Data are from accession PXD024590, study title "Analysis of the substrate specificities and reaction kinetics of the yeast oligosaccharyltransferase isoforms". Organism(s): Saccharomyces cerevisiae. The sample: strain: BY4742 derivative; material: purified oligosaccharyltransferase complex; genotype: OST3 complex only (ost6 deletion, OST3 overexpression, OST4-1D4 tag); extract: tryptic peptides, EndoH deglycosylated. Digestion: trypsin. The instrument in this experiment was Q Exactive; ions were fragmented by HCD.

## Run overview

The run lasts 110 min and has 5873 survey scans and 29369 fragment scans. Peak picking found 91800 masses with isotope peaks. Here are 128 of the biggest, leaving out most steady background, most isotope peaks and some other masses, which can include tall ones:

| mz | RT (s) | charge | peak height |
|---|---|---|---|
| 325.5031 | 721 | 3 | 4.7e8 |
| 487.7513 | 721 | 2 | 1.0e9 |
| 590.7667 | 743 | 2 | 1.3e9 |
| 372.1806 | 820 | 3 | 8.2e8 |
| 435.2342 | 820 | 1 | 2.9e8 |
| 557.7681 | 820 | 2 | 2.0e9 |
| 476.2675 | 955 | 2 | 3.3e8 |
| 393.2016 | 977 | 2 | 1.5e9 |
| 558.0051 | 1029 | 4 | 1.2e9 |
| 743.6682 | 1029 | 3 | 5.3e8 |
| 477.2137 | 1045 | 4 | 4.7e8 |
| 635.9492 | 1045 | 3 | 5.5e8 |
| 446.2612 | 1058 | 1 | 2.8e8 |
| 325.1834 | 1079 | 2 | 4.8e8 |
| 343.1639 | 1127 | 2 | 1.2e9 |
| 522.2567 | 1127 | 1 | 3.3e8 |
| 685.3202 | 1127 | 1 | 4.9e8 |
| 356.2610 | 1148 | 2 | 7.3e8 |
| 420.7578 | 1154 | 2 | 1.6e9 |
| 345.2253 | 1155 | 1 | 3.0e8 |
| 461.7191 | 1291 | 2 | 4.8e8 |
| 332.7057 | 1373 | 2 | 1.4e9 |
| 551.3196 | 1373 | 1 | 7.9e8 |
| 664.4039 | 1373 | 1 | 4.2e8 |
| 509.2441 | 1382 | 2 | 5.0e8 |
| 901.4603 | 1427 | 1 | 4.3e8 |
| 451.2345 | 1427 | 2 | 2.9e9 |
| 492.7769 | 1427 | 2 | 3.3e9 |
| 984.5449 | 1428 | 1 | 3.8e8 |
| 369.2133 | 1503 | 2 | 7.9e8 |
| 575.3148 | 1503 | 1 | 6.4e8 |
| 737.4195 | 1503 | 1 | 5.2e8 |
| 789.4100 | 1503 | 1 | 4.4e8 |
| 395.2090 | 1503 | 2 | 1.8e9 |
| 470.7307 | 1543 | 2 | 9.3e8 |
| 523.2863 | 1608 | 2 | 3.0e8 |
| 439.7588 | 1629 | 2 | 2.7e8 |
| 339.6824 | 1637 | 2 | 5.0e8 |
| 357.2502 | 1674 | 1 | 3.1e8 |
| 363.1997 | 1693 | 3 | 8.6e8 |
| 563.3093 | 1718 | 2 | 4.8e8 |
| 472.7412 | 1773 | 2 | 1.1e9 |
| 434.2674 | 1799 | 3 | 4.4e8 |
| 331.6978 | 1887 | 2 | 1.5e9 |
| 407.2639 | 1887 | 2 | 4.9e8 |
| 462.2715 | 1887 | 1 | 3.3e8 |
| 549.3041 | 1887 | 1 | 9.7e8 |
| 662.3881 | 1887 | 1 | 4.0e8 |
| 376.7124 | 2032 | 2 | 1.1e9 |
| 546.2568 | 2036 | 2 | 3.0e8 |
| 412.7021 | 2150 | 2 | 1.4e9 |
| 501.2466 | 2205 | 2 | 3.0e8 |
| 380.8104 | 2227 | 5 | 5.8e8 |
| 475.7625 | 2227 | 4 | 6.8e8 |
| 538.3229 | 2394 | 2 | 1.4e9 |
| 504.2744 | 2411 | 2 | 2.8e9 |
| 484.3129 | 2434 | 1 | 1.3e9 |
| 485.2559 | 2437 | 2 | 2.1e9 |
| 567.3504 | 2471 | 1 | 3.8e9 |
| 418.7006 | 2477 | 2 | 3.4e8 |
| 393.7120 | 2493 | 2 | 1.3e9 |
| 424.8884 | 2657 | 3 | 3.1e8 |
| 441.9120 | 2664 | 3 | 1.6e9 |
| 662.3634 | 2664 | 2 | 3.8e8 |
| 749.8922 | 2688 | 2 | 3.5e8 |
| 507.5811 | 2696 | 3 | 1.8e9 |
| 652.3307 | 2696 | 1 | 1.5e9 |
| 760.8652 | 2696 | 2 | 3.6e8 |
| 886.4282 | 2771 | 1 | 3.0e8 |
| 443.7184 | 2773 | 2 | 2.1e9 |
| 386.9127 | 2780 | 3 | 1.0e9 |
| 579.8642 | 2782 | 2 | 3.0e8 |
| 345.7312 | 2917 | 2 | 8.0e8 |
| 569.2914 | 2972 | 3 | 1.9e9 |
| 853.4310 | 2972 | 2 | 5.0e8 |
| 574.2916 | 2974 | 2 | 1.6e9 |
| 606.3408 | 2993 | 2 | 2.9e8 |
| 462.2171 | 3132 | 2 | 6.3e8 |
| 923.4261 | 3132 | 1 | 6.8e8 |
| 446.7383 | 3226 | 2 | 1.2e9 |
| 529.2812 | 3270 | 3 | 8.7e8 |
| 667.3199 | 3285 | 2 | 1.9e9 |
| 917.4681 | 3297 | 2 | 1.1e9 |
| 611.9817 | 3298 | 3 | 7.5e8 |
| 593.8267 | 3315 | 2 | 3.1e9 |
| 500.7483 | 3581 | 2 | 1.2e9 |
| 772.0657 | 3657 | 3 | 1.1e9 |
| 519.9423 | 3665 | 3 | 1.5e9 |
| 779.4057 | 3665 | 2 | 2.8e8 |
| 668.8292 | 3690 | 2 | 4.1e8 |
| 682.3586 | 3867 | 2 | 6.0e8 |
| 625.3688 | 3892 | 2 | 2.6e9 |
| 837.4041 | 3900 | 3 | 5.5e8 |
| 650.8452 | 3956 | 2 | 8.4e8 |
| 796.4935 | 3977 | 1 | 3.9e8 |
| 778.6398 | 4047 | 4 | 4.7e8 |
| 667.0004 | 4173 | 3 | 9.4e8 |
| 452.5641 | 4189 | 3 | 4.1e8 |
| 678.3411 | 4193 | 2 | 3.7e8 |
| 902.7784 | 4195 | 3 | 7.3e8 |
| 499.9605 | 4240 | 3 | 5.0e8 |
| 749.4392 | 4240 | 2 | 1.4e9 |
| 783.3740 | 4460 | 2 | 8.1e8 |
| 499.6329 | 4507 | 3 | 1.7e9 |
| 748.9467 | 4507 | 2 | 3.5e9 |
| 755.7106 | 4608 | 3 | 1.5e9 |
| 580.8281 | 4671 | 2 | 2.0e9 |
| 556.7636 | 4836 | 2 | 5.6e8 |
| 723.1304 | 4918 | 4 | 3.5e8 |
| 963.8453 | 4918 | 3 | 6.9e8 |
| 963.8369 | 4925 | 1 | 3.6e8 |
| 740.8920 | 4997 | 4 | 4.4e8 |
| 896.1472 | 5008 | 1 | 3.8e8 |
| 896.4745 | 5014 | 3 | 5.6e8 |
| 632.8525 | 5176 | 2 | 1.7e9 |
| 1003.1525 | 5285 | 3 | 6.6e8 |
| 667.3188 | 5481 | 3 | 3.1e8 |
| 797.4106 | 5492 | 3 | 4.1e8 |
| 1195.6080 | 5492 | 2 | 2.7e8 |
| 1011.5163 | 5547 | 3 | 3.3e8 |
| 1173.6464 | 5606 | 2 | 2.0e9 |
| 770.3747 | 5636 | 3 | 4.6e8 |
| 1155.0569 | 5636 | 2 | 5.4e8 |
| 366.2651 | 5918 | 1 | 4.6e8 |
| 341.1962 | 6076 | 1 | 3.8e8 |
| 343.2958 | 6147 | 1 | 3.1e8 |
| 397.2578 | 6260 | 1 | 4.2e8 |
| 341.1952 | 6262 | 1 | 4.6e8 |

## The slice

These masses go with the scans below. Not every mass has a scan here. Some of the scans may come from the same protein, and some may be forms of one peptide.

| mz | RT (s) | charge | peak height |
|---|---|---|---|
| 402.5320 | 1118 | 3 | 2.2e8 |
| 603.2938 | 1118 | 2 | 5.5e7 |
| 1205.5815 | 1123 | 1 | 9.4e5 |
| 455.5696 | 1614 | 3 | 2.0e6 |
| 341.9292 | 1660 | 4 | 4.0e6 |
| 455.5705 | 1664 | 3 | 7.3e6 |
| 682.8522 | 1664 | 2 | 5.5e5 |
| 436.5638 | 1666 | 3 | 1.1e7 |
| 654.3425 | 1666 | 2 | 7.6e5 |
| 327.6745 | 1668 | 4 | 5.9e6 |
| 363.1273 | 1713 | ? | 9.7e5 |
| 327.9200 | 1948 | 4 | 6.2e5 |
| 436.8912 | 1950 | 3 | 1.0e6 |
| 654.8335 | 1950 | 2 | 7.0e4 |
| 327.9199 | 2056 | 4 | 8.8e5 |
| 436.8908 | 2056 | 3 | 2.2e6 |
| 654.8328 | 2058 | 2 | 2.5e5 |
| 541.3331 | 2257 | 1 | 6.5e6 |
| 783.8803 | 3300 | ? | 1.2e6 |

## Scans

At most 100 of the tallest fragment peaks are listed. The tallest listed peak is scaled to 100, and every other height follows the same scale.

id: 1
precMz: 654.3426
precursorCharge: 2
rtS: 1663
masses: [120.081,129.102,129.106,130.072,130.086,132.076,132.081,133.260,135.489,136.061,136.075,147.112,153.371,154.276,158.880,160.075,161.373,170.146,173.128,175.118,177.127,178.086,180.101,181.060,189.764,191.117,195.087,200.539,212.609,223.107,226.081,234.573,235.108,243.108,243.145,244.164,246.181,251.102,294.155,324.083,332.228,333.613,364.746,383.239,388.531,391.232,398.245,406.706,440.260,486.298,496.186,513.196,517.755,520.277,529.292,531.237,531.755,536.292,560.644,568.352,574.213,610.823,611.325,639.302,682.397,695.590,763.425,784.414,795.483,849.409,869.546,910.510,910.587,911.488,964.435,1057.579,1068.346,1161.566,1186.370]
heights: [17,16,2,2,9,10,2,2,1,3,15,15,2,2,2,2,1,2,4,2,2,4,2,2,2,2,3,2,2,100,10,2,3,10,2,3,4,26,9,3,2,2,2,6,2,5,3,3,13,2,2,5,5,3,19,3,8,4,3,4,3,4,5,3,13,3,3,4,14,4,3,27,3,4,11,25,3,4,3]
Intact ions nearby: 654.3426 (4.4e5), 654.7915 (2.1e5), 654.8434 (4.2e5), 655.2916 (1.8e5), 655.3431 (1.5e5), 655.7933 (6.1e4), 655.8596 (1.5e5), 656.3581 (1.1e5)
Fragment assignments: y1 at 147.112; y2 at 246.181; y3 at 383.239; y4 at 440.260; y5 at 568.352; y6 at 682.397; y7 at 795.483; y7++ at 398.245; y8 at 910.510; y9 at 1057.579; y9++ at 529.292; y10++ at 610.823; b2 at 251.102; b4 at 513.196; b9++ at 531.755; b10 at 1161.566; y1-H2O at 129.102; y1-NH3 at 130.086; a2 at 223.107; internal GH at 195.087; internal NK at 243.145; internal GHV at 294.155; imm(F) at 120.081; imm(Y) at 136.075; y10++ M+1 at 611.325
Candidates:
1. SYFDLNKGHVK	99%

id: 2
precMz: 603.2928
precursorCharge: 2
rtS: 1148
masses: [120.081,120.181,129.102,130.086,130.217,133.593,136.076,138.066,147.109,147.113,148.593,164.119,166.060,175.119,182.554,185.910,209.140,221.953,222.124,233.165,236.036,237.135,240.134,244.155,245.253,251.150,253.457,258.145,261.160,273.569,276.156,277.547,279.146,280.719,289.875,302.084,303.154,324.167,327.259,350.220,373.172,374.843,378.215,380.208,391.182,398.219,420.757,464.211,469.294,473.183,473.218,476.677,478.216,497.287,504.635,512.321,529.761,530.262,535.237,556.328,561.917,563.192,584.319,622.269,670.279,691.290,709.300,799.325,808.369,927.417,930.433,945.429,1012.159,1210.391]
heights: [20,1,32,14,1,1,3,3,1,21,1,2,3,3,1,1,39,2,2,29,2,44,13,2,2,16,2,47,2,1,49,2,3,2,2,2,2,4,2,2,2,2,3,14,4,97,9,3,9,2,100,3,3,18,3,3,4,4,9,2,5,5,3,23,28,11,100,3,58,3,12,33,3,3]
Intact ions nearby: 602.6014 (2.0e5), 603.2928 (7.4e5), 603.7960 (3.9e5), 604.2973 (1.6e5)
Fragment assignments: y1 at 147.113; y2 at 276.156; y3 at 391.182; y4 at 478.216; y5 at 535.237; y6 at 622.269; y7 at 709.300; y8 at 808.369; y9 at 945.429; y9++ at 473.218; y10++ at 529.761; b2 at 261.160; b3 at 398.219; b4 at 497.287; b5 at 584.319; b9 at 930.433; y1-H2O at 129.102; y1-NH3 at 130.086; y2-H2O at 258.145; y3-H2O at 373.172; y7-H2O at 691.290; y9-H2O at 927.417; y9-H2O++ at 464.211; b3-H2O at 380.208; a2 at 233.165; a4 at 469.294; a5 at 556.328; internal HV-CO at 209.140; internal HV at 237.135; internal LH at 251.150; internal HVS at 324.167; internal LHV at 350.220; imm(F) at 120.081; y10++ M+1 at 530.262
Candidates:
1. FLHVSSGSDEK	99%

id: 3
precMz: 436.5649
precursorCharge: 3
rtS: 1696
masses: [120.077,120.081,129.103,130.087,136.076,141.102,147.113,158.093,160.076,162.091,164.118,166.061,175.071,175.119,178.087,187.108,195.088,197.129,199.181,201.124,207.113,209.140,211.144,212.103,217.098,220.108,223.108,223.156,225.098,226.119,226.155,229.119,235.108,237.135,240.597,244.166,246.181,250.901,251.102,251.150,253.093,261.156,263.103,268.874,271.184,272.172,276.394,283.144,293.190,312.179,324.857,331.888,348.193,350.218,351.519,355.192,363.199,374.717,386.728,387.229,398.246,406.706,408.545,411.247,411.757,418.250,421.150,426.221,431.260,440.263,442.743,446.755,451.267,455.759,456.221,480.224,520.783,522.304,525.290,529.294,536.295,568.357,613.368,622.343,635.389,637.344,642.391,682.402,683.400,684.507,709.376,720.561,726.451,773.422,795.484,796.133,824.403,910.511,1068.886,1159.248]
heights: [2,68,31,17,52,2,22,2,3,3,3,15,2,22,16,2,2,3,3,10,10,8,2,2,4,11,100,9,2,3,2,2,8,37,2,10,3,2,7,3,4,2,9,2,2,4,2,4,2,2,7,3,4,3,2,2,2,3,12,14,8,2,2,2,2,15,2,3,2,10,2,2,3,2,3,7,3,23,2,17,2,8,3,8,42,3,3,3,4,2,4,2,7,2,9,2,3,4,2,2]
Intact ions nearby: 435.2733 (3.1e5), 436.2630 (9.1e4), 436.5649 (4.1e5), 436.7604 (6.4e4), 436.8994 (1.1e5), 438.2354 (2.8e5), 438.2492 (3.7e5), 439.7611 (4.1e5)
The same neutral mass as scan 1, at another charge. Shared peaks include scan 1's y2, y4, y5, y6, y7, y7++, y8 and y9++.
Fragment assignments: y1 at 147.113; y2 at 246.181; y4 at 440.263; y5 at 568.357; y6 at 682.402; y7 at 795.484; y7++ at 398.246; y8 at 910.511; y8++ at 455.759; y9++ at 529.294; b2 at 251.102; y1-H2O at 129.103; y1-NH3 at 130.087; y8-H2O++ at 446.755; y9-NH3++ at 520.783; a2 at 223.108; internal GH at 195.088; internal DL-CO at 201.124; internal HV-CO at 209.140; internal DL at 229.119; internal FD-CO at 235.108; internal HV at 237.135; internal FD at 263.103; imm(F) at 120.081; imm(Y) at 136.076
Candidates:
1. SYFDLNKGHVK	99%

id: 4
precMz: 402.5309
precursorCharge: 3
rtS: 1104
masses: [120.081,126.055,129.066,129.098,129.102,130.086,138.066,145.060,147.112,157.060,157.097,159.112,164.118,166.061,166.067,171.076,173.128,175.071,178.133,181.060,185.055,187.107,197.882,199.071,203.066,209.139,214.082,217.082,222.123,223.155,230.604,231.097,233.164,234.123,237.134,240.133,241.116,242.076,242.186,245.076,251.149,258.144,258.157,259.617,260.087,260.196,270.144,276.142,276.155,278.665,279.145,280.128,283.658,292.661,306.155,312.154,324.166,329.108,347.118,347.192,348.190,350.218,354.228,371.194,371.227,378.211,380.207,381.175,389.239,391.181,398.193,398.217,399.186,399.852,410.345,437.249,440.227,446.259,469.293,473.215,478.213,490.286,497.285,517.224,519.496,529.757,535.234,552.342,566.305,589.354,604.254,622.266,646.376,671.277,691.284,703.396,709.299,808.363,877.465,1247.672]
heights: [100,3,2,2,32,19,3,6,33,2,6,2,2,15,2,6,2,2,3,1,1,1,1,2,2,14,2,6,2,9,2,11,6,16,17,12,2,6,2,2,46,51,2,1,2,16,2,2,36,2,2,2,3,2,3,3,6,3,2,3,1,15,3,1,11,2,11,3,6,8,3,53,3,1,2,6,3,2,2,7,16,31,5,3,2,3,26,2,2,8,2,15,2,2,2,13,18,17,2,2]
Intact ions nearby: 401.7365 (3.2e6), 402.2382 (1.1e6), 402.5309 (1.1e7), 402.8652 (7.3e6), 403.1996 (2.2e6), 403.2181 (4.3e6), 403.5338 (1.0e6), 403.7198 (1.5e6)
The same neutral mass as scan 2, at another charge. The peaks in common include that scan's y3, y4, y5, y6, y7, y8, y9++ and y10++.
Fragment assignments: y1 at 147.112; y2 at 276.155; y3 at 391.181; y4 at 478.213; y5 at 535.234; y6 at 622.266; y7 at 709.299; y8 at 808.363; y9++ at 473.215; y10++ at 529.757; b3 at 398.217; b4 at 497.285; b5++ at 292.661; y1-H2O at 129.102; y1-NH3 at 130.086; y2-H2O at 258.144; y4-H2O++ at 230.604; y4-NH3++ at 231.097; y5-H2O at 517.224; y6-H2O at 604.254; y7-H2O at 691.284; b3-H2O at 380.207; b5-H2O at 566.305; b5-H2O++ at 283.658; a2 at 233.164; a4 at 469.293; internal SG at 145.060; internal SS-H2O at 157.060; internal VS-CO at 159.112; internal SS at 175.071; internal SD-H2O at 185.055; internal VS at 187.107; internal SD at 203.066; internal HV-CO at 209.139; internal DE-CO at 217.082; internal LH-CO at 223.155; internal HV at 237.134; internal GSD-H2O at 242.076; internal DE at 245.076; internal LH at 251.149; internal GSD at 260.087; internal HVS-H2O at 306.155; internal HVS at 324.166; internal SGSD at 347.118; internal LHV at 350.218; internal LHVS at 437.249; imm(F) at 120.081
Candidates:
1. FLHVSSGSDEK	99%

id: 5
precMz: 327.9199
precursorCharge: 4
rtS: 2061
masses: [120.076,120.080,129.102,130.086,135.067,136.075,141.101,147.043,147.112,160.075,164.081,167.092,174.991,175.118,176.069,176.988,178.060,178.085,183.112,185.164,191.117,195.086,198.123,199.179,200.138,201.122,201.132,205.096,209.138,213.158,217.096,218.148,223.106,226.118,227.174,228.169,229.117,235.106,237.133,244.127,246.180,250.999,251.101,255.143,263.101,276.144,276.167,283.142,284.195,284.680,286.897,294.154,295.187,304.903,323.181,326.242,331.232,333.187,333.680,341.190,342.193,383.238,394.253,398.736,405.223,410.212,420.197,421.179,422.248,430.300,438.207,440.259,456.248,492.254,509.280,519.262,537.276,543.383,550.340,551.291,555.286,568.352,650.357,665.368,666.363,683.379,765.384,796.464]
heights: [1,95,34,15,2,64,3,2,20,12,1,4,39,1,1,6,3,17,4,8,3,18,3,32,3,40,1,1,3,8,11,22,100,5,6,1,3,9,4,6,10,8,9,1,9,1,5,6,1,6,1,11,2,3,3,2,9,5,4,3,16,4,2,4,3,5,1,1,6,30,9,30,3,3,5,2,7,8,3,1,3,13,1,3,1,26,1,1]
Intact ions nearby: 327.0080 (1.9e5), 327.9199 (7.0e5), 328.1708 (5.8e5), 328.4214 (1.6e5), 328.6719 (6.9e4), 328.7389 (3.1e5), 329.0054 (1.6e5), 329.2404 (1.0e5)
Compared with scan 3, this peptide measures about 0.98 Da heavier. Recurring here: that scan's b2, y1, y2, y4 and y5. Shifted by that mass, divided by the ion's charge: that scan's y6 to 683.379, y7 to 796.464, y7++ to 398.736, y8++ to 456.248.
Fragment assignments: y1 at 147.112; y2 at 246.180; y3 at 383.238; y4 at 440.259; y5 at 568.352; y5++ at 284.680; y6 at 683.379; y6++ at 342.193; y7 at 796.464; y7++ at 398.736; y8++ at 456.248; b2 at 251.101; y1-H2O at 129.102; y1-NH3 at 130.086; y2-H2O at 228.169; y4-H2O at 422.248; y5-NH3++ at 276.167; y6-NH3++ at 333.680; a2 at 223.106; internal GH-CO at 167.092; internal GH at 195.086; internal DL-CO at 201.122; internal HV-CO at 209.138; internal DL at 229.117; internal FD-CO at 235.106; internal HV at 237.133; internal N(+0.98)K at 244.127; internal FD at 263.101; internal GHV at 294.154; internal KGH at 323.181; internal N(+0.98)KGH at 438.207; imm(F) at 120.080; imm(Y) at 136.075
Candidates:
1. SYFDLN(+0.98)KGHVK	99%

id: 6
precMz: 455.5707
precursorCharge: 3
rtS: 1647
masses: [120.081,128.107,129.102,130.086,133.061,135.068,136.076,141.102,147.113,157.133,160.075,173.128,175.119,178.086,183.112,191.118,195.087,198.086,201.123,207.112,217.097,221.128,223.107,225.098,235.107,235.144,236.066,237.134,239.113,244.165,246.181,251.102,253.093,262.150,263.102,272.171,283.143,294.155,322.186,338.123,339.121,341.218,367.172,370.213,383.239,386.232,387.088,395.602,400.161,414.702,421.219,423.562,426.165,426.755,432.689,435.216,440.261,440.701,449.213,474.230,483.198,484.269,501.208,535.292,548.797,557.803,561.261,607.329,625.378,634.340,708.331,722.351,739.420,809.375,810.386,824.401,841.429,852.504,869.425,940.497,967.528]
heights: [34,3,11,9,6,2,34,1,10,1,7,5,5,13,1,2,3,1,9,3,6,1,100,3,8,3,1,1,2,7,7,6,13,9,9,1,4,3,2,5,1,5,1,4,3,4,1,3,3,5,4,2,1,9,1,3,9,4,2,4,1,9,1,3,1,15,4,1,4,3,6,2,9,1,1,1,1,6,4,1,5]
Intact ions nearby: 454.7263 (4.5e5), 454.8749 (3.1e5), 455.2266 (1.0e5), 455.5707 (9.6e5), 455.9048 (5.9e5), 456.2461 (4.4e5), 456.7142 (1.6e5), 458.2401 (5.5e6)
Relative to scan 3, this peptide measures about 57.02 Da heavier. The peaks in common include scan 3's b2, y1, y2 and y4. Shifted by that mass, divided by the ion's charge: scan 3's y5 to 625.378, y6 to 739.420, y7 to 852.504, y7++ to 426.755, y8 to 967.528.
Fragment assignments: y1 at 147.113; y2 at 246.181; y3 at 383.239; y4 at 440.261; y5 at 625.378; y6 at 739.420; y6++ at 370.213; y7 at 852.504; y7++ at 426.755; y8 at 967.528; y8++ at 484.269; y9++ at 557.803; b2 at 251.102; y1-H2O at 129.102; y1-NH3 at 130.086; y9-H2O++ at 548.797; a2 at 223.107; internal GH at 195.087; internal FD-CO at 235.107; internal HV at 237.134; internal FD at 263.102; internal GHV at 294.155; internal YFD at 426.165; imm(F) at 120.081; imm(Y) at 136.076
Candidates:
1. SYFDLNK(+57.02)GHVK	85%

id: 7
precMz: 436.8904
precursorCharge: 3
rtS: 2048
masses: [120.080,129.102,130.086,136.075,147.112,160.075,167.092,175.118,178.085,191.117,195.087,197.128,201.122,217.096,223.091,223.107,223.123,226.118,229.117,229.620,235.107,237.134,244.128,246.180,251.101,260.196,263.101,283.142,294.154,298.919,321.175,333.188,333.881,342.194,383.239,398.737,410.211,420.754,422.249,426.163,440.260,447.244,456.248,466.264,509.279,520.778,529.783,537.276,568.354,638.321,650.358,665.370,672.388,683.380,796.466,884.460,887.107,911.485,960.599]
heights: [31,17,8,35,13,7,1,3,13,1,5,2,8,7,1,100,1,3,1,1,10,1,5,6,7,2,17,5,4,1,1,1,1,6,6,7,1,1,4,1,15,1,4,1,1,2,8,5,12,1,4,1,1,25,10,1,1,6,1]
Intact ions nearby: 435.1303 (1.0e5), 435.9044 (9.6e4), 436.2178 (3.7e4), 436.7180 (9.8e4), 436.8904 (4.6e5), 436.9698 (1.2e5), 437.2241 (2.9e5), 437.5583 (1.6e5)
The same neutral mass as scan 5, at another charge and at about the same time. Recurring here: that scan's y3, y4, y5, y6, y6++, y7, y7++ and y8++.
Fragment assignments: y1 at 147.112; y2 at 246.180; y3 at 383.239; y4 at 440.260; y5 at 568.354; y6 at 683.380; y6++ at 342.194; y7 at 796.466; y7++ at 398.737; y8 at 911.485; y8++ at 456.248; y9++ at 529.783; b2 at 251.101; y1-H2O at 129.102; y1-NH3 at 130.086; y4-H2O at 422.249; y8-H2O++ at 447.244; y9-H2O++ at 520.778; a2 at 223.107; internal GH-CO at 167.092; internal GH at 195.087; internal DL-CO at 201.122; internal DL at 229.117; internal FD-CO at 235.107; internal HV at 237.134; internal N(+0.98)K at 244.128; internal FD at 263.101; internal GHV at 294.154; internal YFD at 426.163; imm(F) at 120.080; imm(Y) at 136.075
Candidates:
1. SYFDLN(+0.98)KGHVK	99%

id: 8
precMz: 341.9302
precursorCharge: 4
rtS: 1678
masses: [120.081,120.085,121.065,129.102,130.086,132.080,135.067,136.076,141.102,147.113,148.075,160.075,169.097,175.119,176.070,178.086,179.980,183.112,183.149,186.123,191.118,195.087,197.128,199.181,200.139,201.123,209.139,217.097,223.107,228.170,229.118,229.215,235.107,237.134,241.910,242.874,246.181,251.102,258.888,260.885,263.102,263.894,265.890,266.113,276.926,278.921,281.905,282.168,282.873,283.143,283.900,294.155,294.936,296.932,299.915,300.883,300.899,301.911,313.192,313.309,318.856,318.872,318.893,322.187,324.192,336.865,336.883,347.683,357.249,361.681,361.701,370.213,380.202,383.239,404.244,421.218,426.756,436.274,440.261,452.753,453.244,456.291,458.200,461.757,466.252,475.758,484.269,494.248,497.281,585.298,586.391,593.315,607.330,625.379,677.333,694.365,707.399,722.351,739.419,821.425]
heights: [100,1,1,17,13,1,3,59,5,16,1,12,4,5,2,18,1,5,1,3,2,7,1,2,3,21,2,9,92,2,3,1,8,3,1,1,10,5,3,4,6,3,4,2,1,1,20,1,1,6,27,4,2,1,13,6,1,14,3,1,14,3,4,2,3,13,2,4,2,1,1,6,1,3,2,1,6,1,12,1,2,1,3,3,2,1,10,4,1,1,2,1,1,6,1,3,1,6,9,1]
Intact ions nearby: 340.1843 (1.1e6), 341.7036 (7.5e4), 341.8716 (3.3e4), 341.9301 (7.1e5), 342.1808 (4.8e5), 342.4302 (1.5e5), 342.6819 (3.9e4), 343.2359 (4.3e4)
Same neutral mass as scan 6, in a different charge state. Shared peaks include that scan's y2, y3, y4, y5, y6, y6++, y7++ and y8++.
Fragment assignments: y1 at 147.113; y2 at 246.181; y3 at 383.239; y4 at 440.261; y5 at 625.379; y5++ at 313.192; y6 at 739.419; y6++ at 370.213; y7++ at 426.756; y8++ at 484.269; b2 at 251.102; y1-H2O at 129.102; y1-NH3 at 130.086; y2-H2O at 228.170; y6-NH3++ at 361.701; y8-NH3++ at 475.758; a2 at 223.107; internal GH at 195.087; internal DL-CO at 201.123; internal HV-CO at 209.139; internal DL at 229.118; internal FD-CO at 235.107; internal HV at 237.134; internal FD at 263.102; internal GHV at 294.155; internal K(+57.02)GH at 380.202; internal NK(+57.02)GH at 494.248; imm(F) at 120.081; imm(Y) at 136.076
Candidates:
1. SYFDLNK(+57.02)GHVK	60%
2. SYFDLNKGH(+57.02)VK	15%

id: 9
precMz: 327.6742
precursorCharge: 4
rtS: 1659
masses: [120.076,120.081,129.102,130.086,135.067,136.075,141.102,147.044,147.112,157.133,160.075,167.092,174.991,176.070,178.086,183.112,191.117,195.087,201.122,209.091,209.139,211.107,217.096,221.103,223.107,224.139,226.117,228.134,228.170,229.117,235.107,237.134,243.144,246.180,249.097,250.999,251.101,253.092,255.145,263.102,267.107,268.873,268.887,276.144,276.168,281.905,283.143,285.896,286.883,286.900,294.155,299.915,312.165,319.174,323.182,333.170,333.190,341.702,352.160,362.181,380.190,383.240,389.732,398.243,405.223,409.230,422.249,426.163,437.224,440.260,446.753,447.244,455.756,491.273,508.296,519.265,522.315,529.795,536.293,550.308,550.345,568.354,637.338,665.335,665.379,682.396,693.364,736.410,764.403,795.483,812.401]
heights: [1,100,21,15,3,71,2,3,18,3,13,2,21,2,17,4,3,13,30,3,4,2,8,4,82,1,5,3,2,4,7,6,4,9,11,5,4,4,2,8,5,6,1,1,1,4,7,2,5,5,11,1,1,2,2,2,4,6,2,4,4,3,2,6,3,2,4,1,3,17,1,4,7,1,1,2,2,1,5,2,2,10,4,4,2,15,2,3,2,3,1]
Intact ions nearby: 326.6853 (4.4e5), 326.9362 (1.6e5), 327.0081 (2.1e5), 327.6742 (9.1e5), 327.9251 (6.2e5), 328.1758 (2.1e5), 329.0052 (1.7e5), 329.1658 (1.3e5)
The same neutral mass as scan 1, at another charge and at about the same time. The peaks in common include that scan's y1, y2, y3, y4, y5, y6, y7 and y7++.
Fragment assignments: y1 at 147.112; y2 at 246.180; y3 at 383.240; y4 at 440.260; y5 at 568.354; y6 at 682.396; y6++ at 341.702; y7 at 795.483; y7++ at 398.243; y8++ at 455.756; b2 at 251.101; y1-H2O at 129.102; y1-NH3 at 130.086; y2-H2O at 228.170; y4-H2O at 422.249; y5-NH3++ at 276.168; y6-NH3++ at 333.190; y7-NH3++ at 389.732; y8-H2O++ at 446.753; y8-NH3++ at 447.244; a2 at 223.107; internal GH-CO at 167.092; internal GH at 195.087; internal DL-CO at 201.122; internal HV-CO at 209.139; internal LN at 228.134; internal DL at 229.117; internal FD-CO at 235.107; internal HV at 237.134; internal NK at 243.144; internal FD at 263.102; internal GHV at 294.155; internal KGH at 323.182; internal YFD at 426.163; internal NKGH at 437.224; imm(F) at 120.081; imm(Y) at 136.075
Candidates:
1. SYFDLNKGHVK	99%

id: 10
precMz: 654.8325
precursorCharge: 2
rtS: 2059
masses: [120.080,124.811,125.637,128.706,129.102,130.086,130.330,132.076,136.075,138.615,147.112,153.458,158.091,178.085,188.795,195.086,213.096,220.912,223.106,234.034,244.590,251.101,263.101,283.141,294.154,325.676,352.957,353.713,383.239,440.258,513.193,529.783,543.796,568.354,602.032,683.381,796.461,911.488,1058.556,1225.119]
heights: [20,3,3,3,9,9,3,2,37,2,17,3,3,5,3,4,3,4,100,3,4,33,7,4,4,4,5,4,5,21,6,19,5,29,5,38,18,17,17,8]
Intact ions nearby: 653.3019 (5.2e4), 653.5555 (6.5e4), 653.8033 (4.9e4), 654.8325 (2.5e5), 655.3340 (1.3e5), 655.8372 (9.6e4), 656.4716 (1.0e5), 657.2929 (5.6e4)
The same neutral mass as scan 5, in a different charge state and at about the same time. The peaks in common include that scan's b2, y1, y3, y4, y5, y6 and y7.
Fragment assignments: y1 at 147.112; y3 at 383.239; y4 at 440.258; y5 at 568.354; y6 at 683.381; y7 at 796.461; y8 at 911.488; y9 at 1058.556; y9++ at 529.783; b2 at 251.101; b4 at 513.193; y1-H2O at 129.102; y1-NH3 at 130.086; a2 at 223.106; internal GH at 195.086; internal FD at 263.101; internal GHV at 294.154; imm(F) at 120.080; imm(Y) at 136.075
Candidates:
1. SYFDLN(+0.98)KGHVK	99%

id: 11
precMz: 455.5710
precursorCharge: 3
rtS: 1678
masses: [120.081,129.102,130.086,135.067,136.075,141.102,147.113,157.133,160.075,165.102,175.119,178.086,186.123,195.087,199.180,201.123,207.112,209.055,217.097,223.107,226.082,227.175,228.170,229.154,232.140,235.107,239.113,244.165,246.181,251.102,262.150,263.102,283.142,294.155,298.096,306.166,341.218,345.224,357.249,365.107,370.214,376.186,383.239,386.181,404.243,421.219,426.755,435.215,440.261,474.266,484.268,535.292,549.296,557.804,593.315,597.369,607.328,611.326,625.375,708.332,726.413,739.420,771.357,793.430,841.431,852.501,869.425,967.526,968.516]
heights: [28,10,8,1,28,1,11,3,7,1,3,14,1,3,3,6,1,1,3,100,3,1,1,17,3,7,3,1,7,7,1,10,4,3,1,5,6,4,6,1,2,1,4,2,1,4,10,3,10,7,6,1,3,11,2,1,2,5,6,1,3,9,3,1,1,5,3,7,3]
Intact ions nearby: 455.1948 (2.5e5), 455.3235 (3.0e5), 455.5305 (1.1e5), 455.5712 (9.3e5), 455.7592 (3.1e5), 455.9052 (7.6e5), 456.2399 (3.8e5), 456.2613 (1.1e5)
Same precursor as scan 6. Shared peaks include that scan's y5, y6, y6++, y7, y7++, y8, y8++ and y9++.
Fragment assignments: y1 at 147.113; y2 at 246.181; y3 at 383.239; y4 at 440.261; y5 at 625.375; y6 at 739.420; y6++ at 370.214; y7 at 852.501; y7++ at 426.755; y8 at 967.526; y8++ at 484.268; y9++ at 557.804; b2 at 251.102; y1-H2O at 129.102; y1-NH3 at 130.086; y2-H2O at 228.170; y2-NH3 at 229.154; a2 at 223.107; internal GH at 195.087; internal FD-CO at 235.107; internal FD at 263.102; internal GHV at 294.155; internal FDL at 376.186; imm(F) at 120.081; imm(Y) at 136.075
Candidates:
1. SYFDLNK(+57.02)GHVK	90%

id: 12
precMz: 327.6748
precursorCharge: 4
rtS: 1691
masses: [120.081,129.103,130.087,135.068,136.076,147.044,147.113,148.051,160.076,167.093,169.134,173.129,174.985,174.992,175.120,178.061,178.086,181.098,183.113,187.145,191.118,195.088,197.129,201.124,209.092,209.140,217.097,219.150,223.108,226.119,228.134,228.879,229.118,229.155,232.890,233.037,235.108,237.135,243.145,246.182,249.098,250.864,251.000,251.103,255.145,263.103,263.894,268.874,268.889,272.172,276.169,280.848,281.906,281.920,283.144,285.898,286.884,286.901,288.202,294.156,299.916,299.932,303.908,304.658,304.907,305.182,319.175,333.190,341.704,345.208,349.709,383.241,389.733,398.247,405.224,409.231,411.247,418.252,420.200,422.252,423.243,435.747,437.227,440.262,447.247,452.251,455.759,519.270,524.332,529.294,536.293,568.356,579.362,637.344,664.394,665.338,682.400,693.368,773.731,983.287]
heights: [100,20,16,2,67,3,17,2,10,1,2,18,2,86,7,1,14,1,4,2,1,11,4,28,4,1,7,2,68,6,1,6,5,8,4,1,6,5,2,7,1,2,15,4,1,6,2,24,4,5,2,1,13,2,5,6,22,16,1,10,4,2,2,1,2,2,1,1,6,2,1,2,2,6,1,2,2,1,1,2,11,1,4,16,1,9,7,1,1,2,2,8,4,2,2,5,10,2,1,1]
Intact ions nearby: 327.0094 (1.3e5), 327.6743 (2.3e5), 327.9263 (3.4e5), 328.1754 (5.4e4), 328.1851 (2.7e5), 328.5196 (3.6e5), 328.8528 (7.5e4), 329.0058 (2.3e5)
The same neutral mass as scan 1, at another charge and at about the same time. Recurring here: that scan's y1, y2, y3, y4, y5, y6, y7++ and y9++.
Fragment assignments: y1 at 147.113; y2 at 246.182; y3 at 383.241; y4 at 440.262; y5 at 568.356; y6 at 682.400; y6++ at 341.704; y7++ at 398.247; y8++ at 455.759; y9++ at 529.294; b2 at 251.103; y1-H2O at 129.103; y1-NH3 at 130.087; y2-NH3 at 229.155; y4-H2O at 422.252; y5-NH3++ at 276.169; y6-NH3++ at 333.190; y7-NH3++ at 389.733; y8-NH3++ at 447.247; a2 at 223.108; internal GH-CO at 167.093; internal GH at 195.088; internal DL-CO at 201.124; internal HV-CO at 209.140; internal LN at 228.134; internal DL at 229.118; internal FD-CO at 235.108; internal HV at 237.135; internal NK at 243.145; internal FD at 263.103; internal GHV at 294.156; internal NKGH at 437.227; imm(F) at 120.081; imm(Y) at 136.076
Candidates:
1. SYFDLNKGHVK	99%

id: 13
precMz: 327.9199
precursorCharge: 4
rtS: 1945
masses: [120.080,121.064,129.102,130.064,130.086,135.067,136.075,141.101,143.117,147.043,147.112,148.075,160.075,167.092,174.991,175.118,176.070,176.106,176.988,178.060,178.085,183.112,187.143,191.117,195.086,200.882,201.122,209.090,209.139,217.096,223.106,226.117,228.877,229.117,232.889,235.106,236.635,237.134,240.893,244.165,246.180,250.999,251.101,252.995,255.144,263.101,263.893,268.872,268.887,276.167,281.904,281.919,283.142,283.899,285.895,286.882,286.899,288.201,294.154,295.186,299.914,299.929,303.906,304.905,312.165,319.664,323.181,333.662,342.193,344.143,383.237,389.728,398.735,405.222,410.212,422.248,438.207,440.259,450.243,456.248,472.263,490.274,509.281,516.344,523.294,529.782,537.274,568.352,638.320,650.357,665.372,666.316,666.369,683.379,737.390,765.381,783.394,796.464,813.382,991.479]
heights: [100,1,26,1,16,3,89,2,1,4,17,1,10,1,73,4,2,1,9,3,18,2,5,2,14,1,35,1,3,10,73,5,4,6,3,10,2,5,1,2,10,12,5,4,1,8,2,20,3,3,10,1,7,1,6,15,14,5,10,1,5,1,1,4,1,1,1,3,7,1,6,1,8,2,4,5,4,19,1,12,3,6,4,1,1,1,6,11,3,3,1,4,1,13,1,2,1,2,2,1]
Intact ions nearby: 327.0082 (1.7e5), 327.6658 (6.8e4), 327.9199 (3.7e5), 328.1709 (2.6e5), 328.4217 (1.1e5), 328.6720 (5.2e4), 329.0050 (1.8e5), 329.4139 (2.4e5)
Same precursor as scan 5, but 2 min earlier. Recurring here: that scan's y3, y4, y5, y6, y6++, y7, y7++ and y8++.
Fragment assignments: y1 at 147.112; y2 at 246.180; y3 at 383.237; y4 at 440.259; y5 at 568.352; y6 at 683.379; y6++ at 342.193; y7 at 796.464; y7++ at 398.735; y8++ at 456.248; y9++ at 529.782; b2 at 251.101; y1-H2O at 129.102; y1-NH3 at 130.086; y4-H2O at 422.248; y5-NH3++ at 276.167; a2 at 223.106; internal GH-CO at 167.092; internal GH at 195.086; internal DL-CO at 201.122; internal HV-CO at 209.139; internal DL at 229.117; internal FD-CO at 235.106; internal HV at 237.134; internal FD at 263.101; internal GHV at 294.154; internal KGH at 323.181; internal DLN(+0.98) at 344.143; internal N(+0.98)KGH at 438.207; imm(F) at 120.080; imm(Y) at 136.075
Candidates:
1. SYFDLN(+0.98)KGHVK	99%

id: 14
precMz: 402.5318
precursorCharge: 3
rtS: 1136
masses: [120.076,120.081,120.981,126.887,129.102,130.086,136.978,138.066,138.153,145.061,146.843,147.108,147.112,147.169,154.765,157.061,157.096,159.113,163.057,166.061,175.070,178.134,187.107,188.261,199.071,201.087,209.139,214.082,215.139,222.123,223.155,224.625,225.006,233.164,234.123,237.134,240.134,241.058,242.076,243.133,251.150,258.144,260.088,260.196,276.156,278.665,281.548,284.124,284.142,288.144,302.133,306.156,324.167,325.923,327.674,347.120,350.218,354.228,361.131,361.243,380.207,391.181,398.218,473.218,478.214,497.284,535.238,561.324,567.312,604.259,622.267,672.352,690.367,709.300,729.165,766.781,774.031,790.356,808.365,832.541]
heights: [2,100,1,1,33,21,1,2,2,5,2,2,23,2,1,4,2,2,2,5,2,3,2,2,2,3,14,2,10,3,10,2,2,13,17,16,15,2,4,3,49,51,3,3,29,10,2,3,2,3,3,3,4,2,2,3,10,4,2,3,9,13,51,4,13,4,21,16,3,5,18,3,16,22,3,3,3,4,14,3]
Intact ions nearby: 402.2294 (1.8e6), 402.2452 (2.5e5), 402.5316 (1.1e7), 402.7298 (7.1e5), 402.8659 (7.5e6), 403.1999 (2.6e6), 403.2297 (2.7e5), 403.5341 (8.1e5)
The same neutral mass as scan 2, in a different charge state and at about the same time. Shared peaks include scan 2's y2, y3, y4, y5, y6, y7, y8 and y9++.
Fragment assignments: y1 at 147.112; y2 at 276.156; y3 at 391.181; y4 at 478.214; y5 at 535.238; y6 at 622.267; y7 at 709.300; y8 at 808.365; y9++ at 473.218; b3 at 398.218; b4 at 497.284; y1-H2O at 129.102; y1-NH3 at 130.086; y2-H2O at 258.144; y6-H2O at 604.259; y8-H2O at 790.356; b3-H2O at 380.207; a2 at 233.164; internal SG at 145.061; internal SS-H2O at 157.061; internal VS-CO at 159.113; internal SS at 175.070; internal VS at 187.107; internal HV-CO at 209.139; internal LH-CO at 223.155; internal HV at 237.134; internal GSD-H2O at 242.076; internal LH at 251.150; internal GSD at 260.088; internal HVS-H2O at 306.156; internal HVS at 324.167; internal SGSD at 347.120; internal LHV at 350.218; imm(F) at 120.081
Candidates:
1. FLHVSSGSDEK	99%

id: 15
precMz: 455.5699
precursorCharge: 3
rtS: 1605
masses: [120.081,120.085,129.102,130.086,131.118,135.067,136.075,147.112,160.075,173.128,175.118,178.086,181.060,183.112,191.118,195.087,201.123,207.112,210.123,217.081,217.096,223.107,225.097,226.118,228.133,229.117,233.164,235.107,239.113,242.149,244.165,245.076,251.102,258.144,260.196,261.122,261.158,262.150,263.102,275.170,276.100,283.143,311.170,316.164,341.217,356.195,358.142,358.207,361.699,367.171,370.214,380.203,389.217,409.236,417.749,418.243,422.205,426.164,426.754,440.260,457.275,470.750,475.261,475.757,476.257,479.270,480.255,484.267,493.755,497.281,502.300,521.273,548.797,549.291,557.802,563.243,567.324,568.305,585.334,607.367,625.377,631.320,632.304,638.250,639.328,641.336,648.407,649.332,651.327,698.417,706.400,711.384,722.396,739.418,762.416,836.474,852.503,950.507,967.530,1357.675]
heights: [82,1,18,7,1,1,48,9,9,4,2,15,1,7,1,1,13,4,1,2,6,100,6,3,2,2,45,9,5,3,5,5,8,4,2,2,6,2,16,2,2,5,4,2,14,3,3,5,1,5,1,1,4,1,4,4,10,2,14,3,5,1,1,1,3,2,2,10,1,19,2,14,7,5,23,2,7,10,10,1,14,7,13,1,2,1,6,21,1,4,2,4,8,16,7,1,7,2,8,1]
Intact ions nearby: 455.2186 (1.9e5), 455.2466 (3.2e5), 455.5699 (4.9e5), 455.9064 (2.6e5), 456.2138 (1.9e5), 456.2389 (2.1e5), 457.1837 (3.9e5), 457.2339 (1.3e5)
The same precursor as scan 6. A modification may sit on another residue here, which would move the fragments between the two sites. The peaks in common include scan 6's y5, y6, y6++, y7, y7++, y8, y8++ and y9++.
Fragment assignments: y1 at 147.112; y3 at 440.260; y4 at 497.281; y5 at 625.377; y6 at 739.418; y6++ at 370.214; y7 at 852.503; y7++ at 426.754; y8 at 967.530; y8++ at 484.267; y9++ at 557.802; y10++ at 639.328; b2 at 251.102; y1-H2O at 129.102; y1-NH3 at 130.086; y4-H2O at 479.270; y4-NH3 at 480.255; y6-NH3 at 722.396; y6-NH3++ at 361.699; y7-NH3++ at 418.243; y8-NH3 at 950.507; y8-H2O++ at 475.261; y8-NH3++ at 475.757; y9-H2O++ at 548.797; y9-NH3++ at 549.291; a2 at 223.107; internal DL-CO at 201.123; internal LN at 228.133; internal DL at 229.117; internal FD-CO at 235.107; internal FD at 263.102; internal KGH(+57.02) at 380.203; internal YFD at 426.164; imm(F) at 120.081; imm(Y) at 136.075
Candidates:
1. SYFDLNKGH(+57.02)VK	75%

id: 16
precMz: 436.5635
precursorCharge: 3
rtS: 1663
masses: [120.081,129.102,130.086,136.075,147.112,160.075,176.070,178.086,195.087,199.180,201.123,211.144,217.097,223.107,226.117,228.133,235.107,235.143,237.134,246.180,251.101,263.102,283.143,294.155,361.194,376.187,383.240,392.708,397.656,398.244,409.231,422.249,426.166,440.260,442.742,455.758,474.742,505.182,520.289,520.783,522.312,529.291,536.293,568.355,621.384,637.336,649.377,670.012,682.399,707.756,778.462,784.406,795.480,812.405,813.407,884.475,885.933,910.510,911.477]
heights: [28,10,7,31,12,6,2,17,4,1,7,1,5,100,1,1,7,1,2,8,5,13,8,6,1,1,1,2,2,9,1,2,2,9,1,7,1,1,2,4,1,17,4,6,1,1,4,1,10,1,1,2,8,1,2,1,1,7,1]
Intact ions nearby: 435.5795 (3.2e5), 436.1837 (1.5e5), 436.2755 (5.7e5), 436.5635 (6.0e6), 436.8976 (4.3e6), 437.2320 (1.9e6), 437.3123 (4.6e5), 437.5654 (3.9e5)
Same neutral mass as scan 9, in a different charge state and at about the same time. Shared peaks include that scan's y2, y3, y4, y5, y6, y7, y7++ and y8++.
Fragment assignments: y1 at 147.112; y2 at 246.180; y3 at 383.240; y4 at 440.260; y5 at 568.355; y6 at 682.399; y7 at 795.480; y7++ at 398.244; y8 at 910.510; y8++ at 455.758; y9++ at 529.291; b2 at 251.101; y1-H2O at 129.102; y1-NH3 at 130.086; y4-H2O at 422.249; y7-NH3 at 778.462; y9-H2O++ at 520.289; y9-NH3++ at 520.783; a2 at 223.107; internal GH at 195.087; internal LN at 228.133; internal FD-CO at 235.107; internal HV at 237.134; internal FD at 263.102; internal GHV at 294.155; internal FDL at 376.187; internal YFD at 426.166; imm(F) at 120.081; imm(Y) at 136.075
Candidates:
1. SYFDLNKGHVK	99%

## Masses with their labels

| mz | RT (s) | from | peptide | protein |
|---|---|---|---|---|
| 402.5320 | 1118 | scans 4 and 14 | FLHVSSGSDEK | OST1 |
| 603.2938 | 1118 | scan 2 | FLHVSSGSDEK | OST1 |
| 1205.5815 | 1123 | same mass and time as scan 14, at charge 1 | FLHVSSGSDEK | OST1 |
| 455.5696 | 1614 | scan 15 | SYFDLNKGH(+57.02)VK (uncertain) | OST1, if the peptide is right |
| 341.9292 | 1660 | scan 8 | SYFDLNK(+57.02)GHVK (uncertain) | OST1, if the peptide is right |
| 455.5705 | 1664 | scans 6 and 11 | SYFDLNK(+57.02)GHVK | OST1 |
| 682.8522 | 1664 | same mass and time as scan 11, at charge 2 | SYFDLNK(+57.02)GHVK | OST1 |
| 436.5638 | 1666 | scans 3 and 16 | SYFDLNKGHVK | OST1 |
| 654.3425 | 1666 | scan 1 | SYFDLNKGHVK | OST1 |
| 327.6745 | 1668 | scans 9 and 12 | SYFDLNKGHVK | OST1 |
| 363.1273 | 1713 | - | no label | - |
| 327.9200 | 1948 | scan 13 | SYFDLN(+0.98)KGHVK | OST1 |
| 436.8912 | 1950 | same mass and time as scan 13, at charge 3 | SYFDLN(+0.98)KGHVK | OST1 |
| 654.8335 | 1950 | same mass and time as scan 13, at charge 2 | SYFDLN(+0.98)KGHVK | OST1 |
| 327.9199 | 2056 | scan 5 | SYFDLN(+0.98)KGHVK | OST1 |
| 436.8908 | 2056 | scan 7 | SYFDLN(+0.98)KGHVK | OST1 |
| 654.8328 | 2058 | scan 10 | SYFDLN(+0.98)KGHVK | OST1 |
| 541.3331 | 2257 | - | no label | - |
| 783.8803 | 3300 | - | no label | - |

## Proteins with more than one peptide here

- Scans 1, 2, 3, 4, 5, 6, 7, 9, 10, 11, 12, 13, 14 and 16: 2 peptides of Dolichyl-diphosphooligosaccharide--protein glycosyltransferase subunit 1 (OST1, P41543). These scans cover residues 348-358 and 408-418 of its 476 residues. Scans 8 and 15 may belong here too.